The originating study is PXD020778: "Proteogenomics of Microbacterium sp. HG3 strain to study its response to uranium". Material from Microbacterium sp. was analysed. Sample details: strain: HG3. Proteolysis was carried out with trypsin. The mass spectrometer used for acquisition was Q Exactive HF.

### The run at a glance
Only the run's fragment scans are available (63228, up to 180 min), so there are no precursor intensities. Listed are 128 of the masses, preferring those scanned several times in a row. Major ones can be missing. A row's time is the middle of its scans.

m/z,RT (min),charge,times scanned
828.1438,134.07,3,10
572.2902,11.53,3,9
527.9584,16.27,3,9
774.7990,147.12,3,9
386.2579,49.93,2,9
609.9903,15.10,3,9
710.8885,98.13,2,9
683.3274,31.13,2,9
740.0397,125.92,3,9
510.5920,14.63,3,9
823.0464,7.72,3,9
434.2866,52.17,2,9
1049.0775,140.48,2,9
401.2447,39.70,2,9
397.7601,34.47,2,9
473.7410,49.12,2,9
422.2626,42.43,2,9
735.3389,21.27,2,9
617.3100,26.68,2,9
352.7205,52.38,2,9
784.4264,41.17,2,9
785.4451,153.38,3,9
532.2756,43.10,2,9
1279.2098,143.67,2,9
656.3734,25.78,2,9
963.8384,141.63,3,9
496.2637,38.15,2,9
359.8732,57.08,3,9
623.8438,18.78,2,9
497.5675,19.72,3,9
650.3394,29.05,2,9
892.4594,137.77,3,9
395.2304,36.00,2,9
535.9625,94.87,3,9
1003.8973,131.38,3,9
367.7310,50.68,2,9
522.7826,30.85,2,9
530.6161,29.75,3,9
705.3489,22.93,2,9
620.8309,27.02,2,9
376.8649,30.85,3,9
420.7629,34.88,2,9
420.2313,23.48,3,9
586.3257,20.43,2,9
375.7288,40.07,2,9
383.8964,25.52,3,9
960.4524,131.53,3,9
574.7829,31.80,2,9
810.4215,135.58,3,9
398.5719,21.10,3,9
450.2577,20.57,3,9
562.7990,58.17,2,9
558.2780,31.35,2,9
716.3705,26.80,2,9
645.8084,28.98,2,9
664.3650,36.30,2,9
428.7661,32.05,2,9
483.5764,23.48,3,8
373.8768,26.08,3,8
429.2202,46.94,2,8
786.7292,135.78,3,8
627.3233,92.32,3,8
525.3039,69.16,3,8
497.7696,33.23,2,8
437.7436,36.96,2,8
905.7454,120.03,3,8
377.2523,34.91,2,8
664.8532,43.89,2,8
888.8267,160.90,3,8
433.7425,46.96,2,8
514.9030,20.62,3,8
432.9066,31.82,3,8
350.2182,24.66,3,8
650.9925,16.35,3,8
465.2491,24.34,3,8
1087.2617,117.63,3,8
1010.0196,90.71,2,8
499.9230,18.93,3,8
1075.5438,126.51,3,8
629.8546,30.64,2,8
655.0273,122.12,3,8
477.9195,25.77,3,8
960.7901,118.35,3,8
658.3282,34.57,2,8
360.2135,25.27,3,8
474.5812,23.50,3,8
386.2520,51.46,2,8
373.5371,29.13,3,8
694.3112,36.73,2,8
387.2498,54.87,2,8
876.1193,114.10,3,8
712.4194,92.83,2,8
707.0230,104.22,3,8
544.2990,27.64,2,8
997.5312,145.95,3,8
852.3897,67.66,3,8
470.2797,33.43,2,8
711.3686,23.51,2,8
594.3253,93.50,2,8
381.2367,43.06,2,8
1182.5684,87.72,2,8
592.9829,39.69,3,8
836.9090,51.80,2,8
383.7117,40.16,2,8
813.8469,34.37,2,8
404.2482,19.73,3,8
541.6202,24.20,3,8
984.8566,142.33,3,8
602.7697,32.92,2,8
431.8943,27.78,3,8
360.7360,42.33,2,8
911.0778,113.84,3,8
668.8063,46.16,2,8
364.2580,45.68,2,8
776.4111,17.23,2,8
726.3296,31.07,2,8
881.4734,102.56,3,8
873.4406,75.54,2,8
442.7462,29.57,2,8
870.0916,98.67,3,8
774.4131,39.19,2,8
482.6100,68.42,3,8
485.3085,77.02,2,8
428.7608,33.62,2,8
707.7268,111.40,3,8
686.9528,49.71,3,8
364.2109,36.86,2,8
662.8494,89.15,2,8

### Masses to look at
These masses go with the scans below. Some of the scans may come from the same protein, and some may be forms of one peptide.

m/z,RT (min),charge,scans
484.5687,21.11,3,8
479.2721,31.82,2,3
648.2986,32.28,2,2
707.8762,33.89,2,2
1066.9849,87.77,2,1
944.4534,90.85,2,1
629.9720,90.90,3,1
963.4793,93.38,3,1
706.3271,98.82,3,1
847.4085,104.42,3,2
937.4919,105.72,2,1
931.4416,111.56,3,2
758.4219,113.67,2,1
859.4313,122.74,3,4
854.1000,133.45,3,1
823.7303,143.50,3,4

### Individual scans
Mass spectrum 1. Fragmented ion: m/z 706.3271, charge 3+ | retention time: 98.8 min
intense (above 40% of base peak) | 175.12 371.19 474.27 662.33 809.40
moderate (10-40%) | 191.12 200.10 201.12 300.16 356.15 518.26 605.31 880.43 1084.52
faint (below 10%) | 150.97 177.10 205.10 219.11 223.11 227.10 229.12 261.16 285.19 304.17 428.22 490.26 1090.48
Interpretation: AAGIDPEEYSGFAFGMGIER
ID confidence: near certain
Source protein: a variant or close relative of Phenylalanine--tRNA ligase alpha subunit (pheS, A0A4Y4B6A5, Microbacterium maritypicum)
Matched peaks:
175.12: y1
177.10: GF-CO internal
191.12: FA-CO internal
200.10: b3
205.10: GF internal
219.11: FA internal
227.10: PE internal
229.12: y4-NH3++
300.16: GIE internal
304.17: y2
356.15: PEE internal
428.22: b5
474.27: y4
605.31: y5
662.33: y6
809.40: y7
880.43: y8
1084.52: y10
1090.48: b11

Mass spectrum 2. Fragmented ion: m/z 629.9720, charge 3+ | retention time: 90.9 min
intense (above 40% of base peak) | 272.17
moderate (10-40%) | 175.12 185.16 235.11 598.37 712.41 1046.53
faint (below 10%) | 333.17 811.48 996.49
Interpretation: WIEWGGC(cam)GMVNPNVLR
ID confidence: very likely
Source protein: Phenylalanine--tRNA ligase alpha subunit (pheS, A0A4Y4B6A5, Microbacterium maritypicum)
Matched peaks:
175.12: y1
272.17: a2
598.37: y5
712.41: y6
811.48: y7

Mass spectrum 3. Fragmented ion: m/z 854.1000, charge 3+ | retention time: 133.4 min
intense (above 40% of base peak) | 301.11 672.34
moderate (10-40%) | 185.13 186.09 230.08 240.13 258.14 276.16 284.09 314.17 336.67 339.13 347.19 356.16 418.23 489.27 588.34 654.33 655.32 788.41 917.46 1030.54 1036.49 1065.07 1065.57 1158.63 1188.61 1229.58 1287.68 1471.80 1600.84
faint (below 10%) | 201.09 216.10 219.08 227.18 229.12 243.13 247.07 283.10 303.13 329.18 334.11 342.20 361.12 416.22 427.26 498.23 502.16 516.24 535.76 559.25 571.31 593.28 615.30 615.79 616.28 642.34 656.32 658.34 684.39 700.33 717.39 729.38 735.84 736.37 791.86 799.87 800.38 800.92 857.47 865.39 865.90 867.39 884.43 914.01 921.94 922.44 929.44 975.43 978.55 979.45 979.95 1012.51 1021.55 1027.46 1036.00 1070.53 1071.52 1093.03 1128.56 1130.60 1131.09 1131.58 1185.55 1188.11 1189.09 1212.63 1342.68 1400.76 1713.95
Interpretation: ANDMSSQLLEAIEKLEAEVAAAEK
ID confidence: near certain
Source protein: DUF349 domain-containing protein (PWF71_08000, A0AAJ6ARF9, Microbacterium maritypicum)
Matched peaks:
185.13: AI internal
186.09: b2
201.09: EA internal
216.10: SQ internal
219.08: MS internal
227.18: LL internal
229.12: EV internal
230.08: ND internal
243.13: LE internal
247.07: DM internal
258.14: y2-H2O
276.16: y2
283.10: b3-H2O
284.09: b3-NH3
301.11: b3
303.13: SSQ internal
314.17: LEA internal
329.18: y3-H2O
334.11: DMS internal
347.19: y3
361.12: NDM internal
416.22: SSQL internal
418.23: y4
427.26: LLEA internal
489.27: y5
502.16: b5-NH3
571.31: y6-NH3
588.34: y6
717.39: y7
788.41: y8
800.92: y15++
857.47: y16++
914.01: y17++
917.46: y9
1021.55: y19++
1030.54: y10
1065.07: y20++
1065.57: y20++ isotope
1130.60: y21++
1131.09: y21++ isotope
1158.63: y11
1188.11: y22++
1188.61: y22++ isotope
1287.68: y12
1400.76: y13
1471.80: y14
1600.84: y15
1713.95: y16

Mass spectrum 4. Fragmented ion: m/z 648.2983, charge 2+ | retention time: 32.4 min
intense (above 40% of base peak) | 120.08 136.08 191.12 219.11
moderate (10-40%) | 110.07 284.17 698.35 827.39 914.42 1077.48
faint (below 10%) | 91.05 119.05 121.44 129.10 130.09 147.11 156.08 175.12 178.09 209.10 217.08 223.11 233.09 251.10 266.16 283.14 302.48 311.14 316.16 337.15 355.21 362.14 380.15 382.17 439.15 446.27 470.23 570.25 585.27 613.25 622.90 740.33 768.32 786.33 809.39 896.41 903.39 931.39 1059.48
Interpretation: AFYSELDDAHK
ID confidence: near certain
Source protein: DUF349 domain-containing protein (PWF71_08000, A0AAJ6ARF9, Microbacterium maritypicum)
Matched peaks:
110.07: Imm-H
120.08: Imm-F
129.10: y1-H2O
130.09: y1-NH3
136.08: Imm-Y
147.11: y1
191.12: a2
209.10: AH internal
217.08: SE internal
219.11: b2
223.11: YS-CO internal
233.09: YS-H2O internal
251.10: YS internal
266.16: y2-H2O
283.14: FY-CO internal
284.17: y2
311.14: FY internal
355.21: y3
362.14: YSE-H2O internal
380.15: YSE internal
382.17: b3
439.15: DDAH internal
470.23: y4
585.27: y5
698.35: y6
809.39: y7-H2O
827.39: y7
896.41: y8-H2O
914.42: y8
1059.48: y9-H2O
1077.48: y9

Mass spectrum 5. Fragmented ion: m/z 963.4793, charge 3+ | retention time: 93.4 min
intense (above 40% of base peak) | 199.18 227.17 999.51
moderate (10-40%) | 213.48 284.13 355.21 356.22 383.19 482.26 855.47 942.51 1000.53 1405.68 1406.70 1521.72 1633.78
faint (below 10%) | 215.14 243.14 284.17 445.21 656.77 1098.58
Interpretation: IIEMASEPGEVVLDC(cam)FVGSGTTAAVAHK
ID confidence: very likely
Matched peaks:
199.18: a2
227.17: b2
284.17: y2
355.21: y3
356.22: b3
482.26: PGEVV internal
855.47: y9
942.51: y10
999.51: y11
1098.58: y12
1405.68: y14
1633.78: y16

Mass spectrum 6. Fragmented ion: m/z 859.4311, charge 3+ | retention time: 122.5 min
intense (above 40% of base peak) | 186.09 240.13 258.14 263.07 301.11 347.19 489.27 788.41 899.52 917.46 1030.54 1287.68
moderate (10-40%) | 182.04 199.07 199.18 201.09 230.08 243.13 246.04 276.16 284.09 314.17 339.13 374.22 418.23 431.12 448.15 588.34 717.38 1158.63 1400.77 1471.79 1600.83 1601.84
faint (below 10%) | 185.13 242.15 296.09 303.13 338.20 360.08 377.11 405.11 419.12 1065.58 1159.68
Compared with scan 3, the neutral mass is about 15.99 Da heavier. Recurring here: scan 3's y8, y9, y10, y11, y12, y13, y14 and y15.
Interpretation: ANDM(ox)SSQLLEAIEKLEAEVAAAEK
ID confidence: near certain
Source protein: DUF349 domain-containing protein (PWF71_08000, A0AAJ6ARF9, Microbacterium maritypicum)
Matched peaks:
185.13: AI internal
186.09: b2
201.09: EA internal
230.08: ND internal
242.15: QL internal
243.13: LE internal
258.14: y2-H2O
263.07: DM(ox) internal
276.16: y2
284.09: b3-NH3
301.11: b3
303.13: SSQ internal
314.17: LEA internal
347.19: y3
377.11: NDM(ox) internal
418.23: y4
431.12: b4-NH3
448.15: b4
489.27: y5
588.34: y6
717.38: y7
788.41: y8
917.46: y9
1030.54: y10
1158.63: y11
1287.68: y12
1400.77: y13
1471.79: y14
1600.83: y15
1601.84: y15 isotope

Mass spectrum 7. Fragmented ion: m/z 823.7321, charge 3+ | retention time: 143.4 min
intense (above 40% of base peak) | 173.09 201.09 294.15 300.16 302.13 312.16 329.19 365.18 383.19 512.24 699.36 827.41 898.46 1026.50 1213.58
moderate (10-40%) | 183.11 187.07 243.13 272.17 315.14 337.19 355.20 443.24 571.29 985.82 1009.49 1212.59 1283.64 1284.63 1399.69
Interpretation: (pyro)-QVTAELGELFDAWQAQQQNGPR
ID confidence: near certain
Source protein: DUF349 domain-containing protein (PWF71_08000, A0AAJ6ARF9, Microbacterium maritypicum)
Matched peaks:
173.09: TA internal
183.11: a2
187.07: GE internal
201.09: AE internal
243.13: EL internal
272.17: y2
294.15: b3-H2O
300.16: ELG internal
302.13: TAE internal
312.16: b3
315.14: WQ internal
329.19: y3
355.20: a4
365.18: b4-H2O
383.19: b4
443.24: y4
512.24: b5
571.29: y5
699.36: y6
827.41: y7
898.46: y8
1009.49: y9-NH3
1026.50: y9
1212.59: y10
1283.64: y11
1284.63: y11 isotope

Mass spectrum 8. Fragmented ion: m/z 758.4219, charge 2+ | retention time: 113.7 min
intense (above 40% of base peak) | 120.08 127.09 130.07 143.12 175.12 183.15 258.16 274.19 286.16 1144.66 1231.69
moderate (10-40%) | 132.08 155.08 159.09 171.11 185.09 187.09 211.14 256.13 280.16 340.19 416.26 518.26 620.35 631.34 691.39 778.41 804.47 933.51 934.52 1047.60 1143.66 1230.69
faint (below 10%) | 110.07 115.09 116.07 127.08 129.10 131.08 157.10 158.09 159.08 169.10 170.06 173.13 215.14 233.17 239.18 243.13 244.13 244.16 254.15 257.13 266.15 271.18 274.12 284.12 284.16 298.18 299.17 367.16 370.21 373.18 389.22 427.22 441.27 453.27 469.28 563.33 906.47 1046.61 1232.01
Interpretation: VWSPLELAGFGLAR
ID confidence: near certain
Source protein: Beta-lactamase family protein (F6W70_00545, A0AAD3X2K9, Microbacterium maritypicum)
Matched peaks:
120.08: Imm-F
158.09: y1-NH3
159.09: Imm-W
175.12: y1
258.16: a2
280.16: SPL-H2O internal
286.16: b2
298.18: SPL internal
340.19: PLE internal
373.18: b3
416.26: y4
427.22: SPLE internal
453.27: PLEL internal
563.33: y5
620.35: y6
691.39: y7
804.47: y8
933.51: y9
1046.61: y10
1143.66: y11
1230.69: y12

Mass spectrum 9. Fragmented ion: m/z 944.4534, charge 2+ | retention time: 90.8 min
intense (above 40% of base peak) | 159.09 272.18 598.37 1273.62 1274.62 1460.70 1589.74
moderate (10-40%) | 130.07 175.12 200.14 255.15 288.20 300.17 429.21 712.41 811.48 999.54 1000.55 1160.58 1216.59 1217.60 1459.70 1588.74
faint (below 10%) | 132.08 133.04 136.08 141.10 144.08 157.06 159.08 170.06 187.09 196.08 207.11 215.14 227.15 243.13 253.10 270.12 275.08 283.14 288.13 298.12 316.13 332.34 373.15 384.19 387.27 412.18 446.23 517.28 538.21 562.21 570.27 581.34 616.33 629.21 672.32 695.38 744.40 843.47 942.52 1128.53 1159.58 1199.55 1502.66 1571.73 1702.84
Same neutral mass as scan 2, in a different charge state and at about the same time. The peaks in common include that scan's y1, y5, y6 and y7.
Interpretation: WIEWGGC(cam)GMVNPNVLR
ID confidence: near certain
Source protein: Phenylalanine--tRNA ligase alpha subunit (pheS, A0A4Y4B6A5, Microbacterium maritypicum)
Matched peaks:
133.04: Imm-C(cam)
159.09: Imm-W
175.12: y1
215.14: IE-CO internal
243.13: IE internal
272.18: a2
275.08: GGC(cam) internal
288.13: EW-CO internal
288.20: y2
298.12: EW-H2O internal
300.17: b2
316.13: EW internal
373.15: EWG internal
387.27: y3
429.21: b3
581.34: y5-NH3
598.37: y5
672.32: b5
712.41: y6
811.48: y7
942.52: y8
999.54: y9
1159.58: y10
1160.58: y10 isotope
1216.59: y11
1217.60: y11 isotope
1273.62: y12
1459.70: y13
1588.74: y14

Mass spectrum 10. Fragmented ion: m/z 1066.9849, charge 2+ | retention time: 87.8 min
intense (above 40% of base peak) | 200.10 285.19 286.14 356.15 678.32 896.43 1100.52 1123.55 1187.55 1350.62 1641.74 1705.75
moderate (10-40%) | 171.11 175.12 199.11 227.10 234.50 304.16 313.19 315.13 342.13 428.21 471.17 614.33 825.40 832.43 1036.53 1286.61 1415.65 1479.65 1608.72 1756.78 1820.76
Compared with scan 1, the neutral mass is about 16.00 Da heavier. Recurring here: that scan's b3, b5, y1 and y2. Moved by the same mass: that scan's y6 to 678.32, y7 to 825.40, y8 to 896.43, y10 to 1100.52.
Interpretation: AAGIDPEEYSGFAFGM(ox)GIER
ID confidence: near certain
Source protein: a variant or close relative of Phenylalanine--tRNA ligase alpha subunit (pheS, A0A4Y4B6A5, Microbacterium maritypicum)
Matched peaks:
171.11: GI internal
175.12: y1
199.11: PE-CO internal
200.10: b3
227.10: PE internal
285.19: a4
286.14: GID internal
304.16: y2
313.19: b4
342.13: DPE internal
356.15: PEE internal
428.21: b5
471.17: DPEE internal
614.33: y6-CH4SO
678.32: y6
825.40: y7
832.43: y8-CH4SO
896.43: y8
1036.53: y10-CH4SO
1100.52: y10
1123.55: y11-CH4SO
1187.55: y11
1286.61: y12-CH4SO
1350.62: y12
1415.65: y13-CH4SO
1479.65: y13
1608.72: y14
1705.75: y15
1756.78: y16-CH4SO
1820.76: y16

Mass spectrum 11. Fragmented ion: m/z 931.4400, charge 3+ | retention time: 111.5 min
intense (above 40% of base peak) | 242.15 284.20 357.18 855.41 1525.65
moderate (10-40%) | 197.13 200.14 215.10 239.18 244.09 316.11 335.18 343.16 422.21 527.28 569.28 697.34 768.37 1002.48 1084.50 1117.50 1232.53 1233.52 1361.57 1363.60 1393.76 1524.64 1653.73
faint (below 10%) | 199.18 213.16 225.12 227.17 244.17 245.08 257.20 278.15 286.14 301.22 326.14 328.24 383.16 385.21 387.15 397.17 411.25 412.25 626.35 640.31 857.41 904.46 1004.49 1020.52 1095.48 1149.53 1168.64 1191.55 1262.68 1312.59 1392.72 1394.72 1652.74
Interpretation: GLLQDVADEAKKYEDDFSAGAFSGMK
ID confidence: near certain
Matched peaks:
199.18: LL-CO internal
200.14: AK internal
215.10: DV internal
227.17: LL internal
242.15: LQ internal
244.09: QD internal
245.08: DE internal
257.20: KK internal
278.15: y2
284.20: b3
286.14: DVA internal
316.11: ADE internal
328.24: AKK internal
335.18: y3
343.16: QDV internal
357.18: LQD internal
387.15: ADEA internal
412.25: b4
422.21: y4
527.28: b5
569.28: y5
626.35: b6
640.31: y6
697.34: y7
768.37: y8
855.41: y9
1002.48: y10
1117.50: y11
1232.53: y12
1361.57: y13
1524.64: y14
1525.65: y14 isotope
1652.74: y15

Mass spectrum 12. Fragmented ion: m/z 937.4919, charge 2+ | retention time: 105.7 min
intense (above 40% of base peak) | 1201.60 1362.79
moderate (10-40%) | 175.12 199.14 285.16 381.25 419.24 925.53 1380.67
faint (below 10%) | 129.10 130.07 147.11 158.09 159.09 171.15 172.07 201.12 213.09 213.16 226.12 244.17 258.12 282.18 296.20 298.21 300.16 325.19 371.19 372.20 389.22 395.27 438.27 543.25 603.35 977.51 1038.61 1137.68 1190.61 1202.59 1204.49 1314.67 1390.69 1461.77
Interpretation: NGLQFLPFNTLYQYR
ID confidence: very likely
Matched peaks:
158.09: y1-NH3
172.07: b2
175.12: y1
285.16: b3
389.22: LQF internal
543.25: b5-NH3
1201.60: y9
Further peaks fit a co-eluting peptide: VVVTLPGAVLPGPFPIAAR, charge 2, m/z 937.57; its peaks: b2 199.14, b3 298.21, y9 925.53, y10 1038.61, y11 1137.68, y14 1362.79

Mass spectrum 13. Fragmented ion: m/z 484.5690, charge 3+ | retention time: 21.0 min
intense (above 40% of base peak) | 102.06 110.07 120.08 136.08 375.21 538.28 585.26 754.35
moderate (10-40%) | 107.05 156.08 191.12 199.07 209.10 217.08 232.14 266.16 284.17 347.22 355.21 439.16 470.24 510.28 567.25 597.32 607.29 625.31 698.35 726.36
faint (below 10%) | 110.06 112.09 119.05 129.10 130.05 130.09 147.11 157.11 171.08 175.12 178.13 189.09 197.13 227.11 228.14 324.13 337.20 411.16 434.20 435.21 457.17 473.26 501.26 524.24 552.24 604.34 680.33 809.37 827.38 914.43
Compared with scan 4, this peptide measures about 156.10 Da heavier. Recurring here: that scan's y1, y2, y3, y4, y5, y6 and y8. Moved by the same mass: that scan's b2 to 375.21 (b3 here), b3 to 538.28 (b4 here).
Interpretation: RAFYSELDDAHK
ID confidence: near certain
Source protein: DUF349 domain-containing protein (PWF71_08000, A0AAJ6ARF9, Microbacterium maritypicum)
Matched peaks:
102.06: Imm-E
110.07: Imm-H
112.09: Imm-R-NH3
120.08: Imm-F
129.10: y1-H2O
130.09: y1-NH3
136.08: Imm-Y
147.11: y1
189.09: SE-CO internal
199.07: SE-H2O internal
209.10: AH internal
217.08: SE internal
228.14: b2
266.16: y2-H2O
284.17: y2
324.13: DAH internal
337.20: y3-H2O
347.22: a3
355.21: y3
375.21: b3
439.16: DDAH internal
470.24: y4
510.28: a4
538.28: b4
567.25: y5-H2O
585.26: y5
597.32: a5
607.29: b5-H2O
625.31: b5
680.33: y6-H2O
698.35: y6
726.36: a6
754.35: b6
809.37: y7-H2O
914.43: y8

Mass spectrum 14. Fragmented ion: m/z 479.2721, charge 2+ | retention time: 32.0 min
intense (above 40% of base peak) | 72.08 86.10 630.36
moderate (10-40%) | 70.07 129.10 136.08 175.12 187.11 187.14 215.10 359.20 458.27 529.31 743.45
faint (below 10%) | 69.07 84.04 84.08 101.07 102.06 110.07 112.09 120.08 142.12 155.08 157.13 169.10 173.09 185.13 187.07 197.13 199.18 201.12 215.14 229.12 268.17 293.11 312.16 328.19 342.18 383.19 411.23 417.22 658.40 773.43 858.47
Interpretation: VDITAVPSR
ID confidence: near certain
Source protein: Phenylalanine--tRNA ligase alpha subunit (pheS, A0A4Y4B6A5, Microbacterium maritypicum)
Matched peaks:
70.07: Imm-P
72.08: Imm-V
86.10: Imm-L/I
112.09: Imm-R-NH3
155.08: TA-H2O internal
173.09: TA internal
175.12: y1
187.11: a2
187.14: IT-CO internal
197.13: VP internal
201.12: DI-CO internal
215.10: b2
215.14: IT internal
229.12: DI internal
268.17: AVP internal
328.19: b3
342.18: y3-NH3
359.20: y3
411.23: b4-H2O
458.27: y4
529.31: y5
630.36: y6
743.45: y7
858.47: y8

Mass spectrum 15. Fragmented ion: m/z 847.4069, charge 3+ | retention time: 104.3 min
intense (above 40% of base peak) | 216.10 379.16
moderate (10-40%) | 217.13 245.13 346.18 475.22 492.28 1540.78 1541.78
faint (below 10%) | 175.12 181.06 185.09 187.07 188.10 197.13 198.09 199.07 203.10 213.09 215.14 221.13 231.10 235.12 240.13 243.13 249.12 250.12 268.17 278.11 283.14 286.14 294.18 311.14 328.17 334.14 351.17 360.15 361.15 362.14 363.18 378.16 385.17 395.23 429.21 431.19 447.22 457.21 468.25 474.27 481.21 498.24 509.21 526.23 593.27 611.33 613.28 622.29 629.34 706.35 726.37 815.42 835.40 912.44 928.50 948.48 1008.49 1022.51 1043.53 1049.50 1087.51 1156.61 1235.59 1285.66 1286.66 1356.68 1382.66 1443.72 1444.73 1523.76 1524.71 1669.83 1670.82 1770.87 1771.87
Interpretation: TNYFPFTEPSAELDLWHPTFK
ID confidence: near certain
Source protein: Phenylalanine--tRNA ligase alpha subunit (pheS, A0A4Y4B6A5, Microbacterium maritypicum)
Matched peaks:
185.09: PS internal
188.10: a2
198.09: b2-H2O
199.07: b2-NH3
203.10: TE-CO internal
213.09: TE-H2O internal
215.14: EL-CO internal
216.10: b2
217.13: FP-CO internal
221.13: FT-CO internal
231.10: TE internal
235.12: HP internal
243.13: EL internal
245.13: FP internal
249.12: FT internal
250.12: NY-CO internal
278.11: NY internal
283.14: YF-CO internal
294.18: y2
311.14: YF internal
328.17: PFT-H2O internal
346.18: PFT internal
351.17: a3
360.15: FTE-H2O internal
361.15: b3-H2O
362.14: b3-NH3
378.16: FTE internal
379.16: b3
385.17: EPSA internal
395.23: y3
474.27: y4-H2O
475.22: PFTE internal
492.28: y4
498.24: a4
526.23: b4
611.33: y5-H2O
613.28: PSAELD internal
629.34: y5
815.42: y6
928.50: y7
1043.53: y8
1156.61: y9
1285.66: y10
1286.66: y10 isotope
1443.72: y12
1444.73: y12 isotope
1523.76: y13-NH3
1540.78: y13
1541.78: y13 isotope
1669.83: y14
1670.82: y14 isotope
1770.87: y15
1771.87: y15 isotope
Further peaks fit a co-eluting peptide: EGVVTVEESQTFGTELELTEGMR, charge 3, m/z 847.74; its peaks: y1 175.12, b2 187.07, b3 286.14, y3 363.18, y5 593.27, y6 706.35, y7 835.40, y8 948.48, y11 1235.59, y12 1382.66

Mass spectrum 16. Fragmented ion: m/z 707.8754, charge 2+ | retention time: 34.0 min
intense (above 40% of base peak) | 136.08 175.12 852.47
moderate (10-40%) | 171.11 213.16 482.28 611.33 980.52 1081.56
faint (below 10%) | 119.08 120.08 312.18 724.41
Interpretation: VAYTQGALEGLHR
ID confidence: near certain
Matched peaks:
136.08: Imm-Y
171.11: b2
175.12: y1
312.18: y2
482.28: y4
611.33: y5
724.41: y6
852.47: y8
980.52: y9
1081.56: y10

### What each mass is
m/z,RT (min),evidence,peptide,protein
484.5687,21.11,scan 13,RAFYSELDDAHK,DUF349 domain-containing protein (A0AAJ6ARF9)
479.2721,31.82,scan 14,VDITAVPSR,pheS
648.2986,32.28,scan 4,AFYSELDDAHK,DUF349 domain-containing protein (A0AAJ6ARF9)
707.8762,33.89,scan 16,VAYTQGALEGLHR,-
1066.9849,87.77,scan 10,AAGIDPEEYSGFAFGM(ox)GIER,a variant or close relative of pheS
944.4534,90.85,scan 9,WIEWGGC(cam)GMVNPNVLR,pheS
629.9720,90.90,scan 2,WIEWGGC(cam)GMVNPNVLR,pheS
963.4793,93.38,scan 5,IIEMASEPGEVVLDC(cam)FVGSGTTAAVAHK,-
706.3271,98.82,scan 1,AAGIDPEEYSGFAFGMGIER,a variant or close relative of pheS
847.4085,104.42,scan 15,TNYFPFTEPSAELDLWHPTFK,pheS
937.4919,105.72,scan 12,NGLQFLPFNTLYQYR,-
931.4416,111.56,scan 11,GLLQDVADEAKKYEDDFSAGAFSGMK,-
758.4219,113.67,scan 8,VWSPLELAGFGLAR,Beta-lactamase family protein (A0AAD3X2K9)
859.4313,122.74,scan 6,ANDM(ox)SSQLLEAIEKLEAEVAAAEK,DUF349 domain-containing protein (A0AAJ6ARF9)
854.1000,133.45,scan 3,ANDMSSQLLEAIEKLEAEVAAAEK,DUF349 domain-containing protein (A0AAJ6ARF9)
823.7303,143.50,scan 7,(pyro)-QVTAELGELFDAWQAQQQNGPR,DUF349 domain-containing protein (A0AAJ6ARF9)

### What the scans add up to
- Scans 1, 2, 9, 10, 14 and 15: 4 peptides of Phenylalanine--tRNA ligase alpha subunit (pheS, A0A4Y4B6A5, Microbacterium maritypicum) or of its close relatives.
- Scans 3, 4, 6, 7 and 13: 4 peptides of DUF349 domain-containing protein (PWF71_08000, A0AAJ6ARF9, Microbacterium maritypicum). These scans cover residues 190-211, 236-247 and 403-426 of its 452 residues.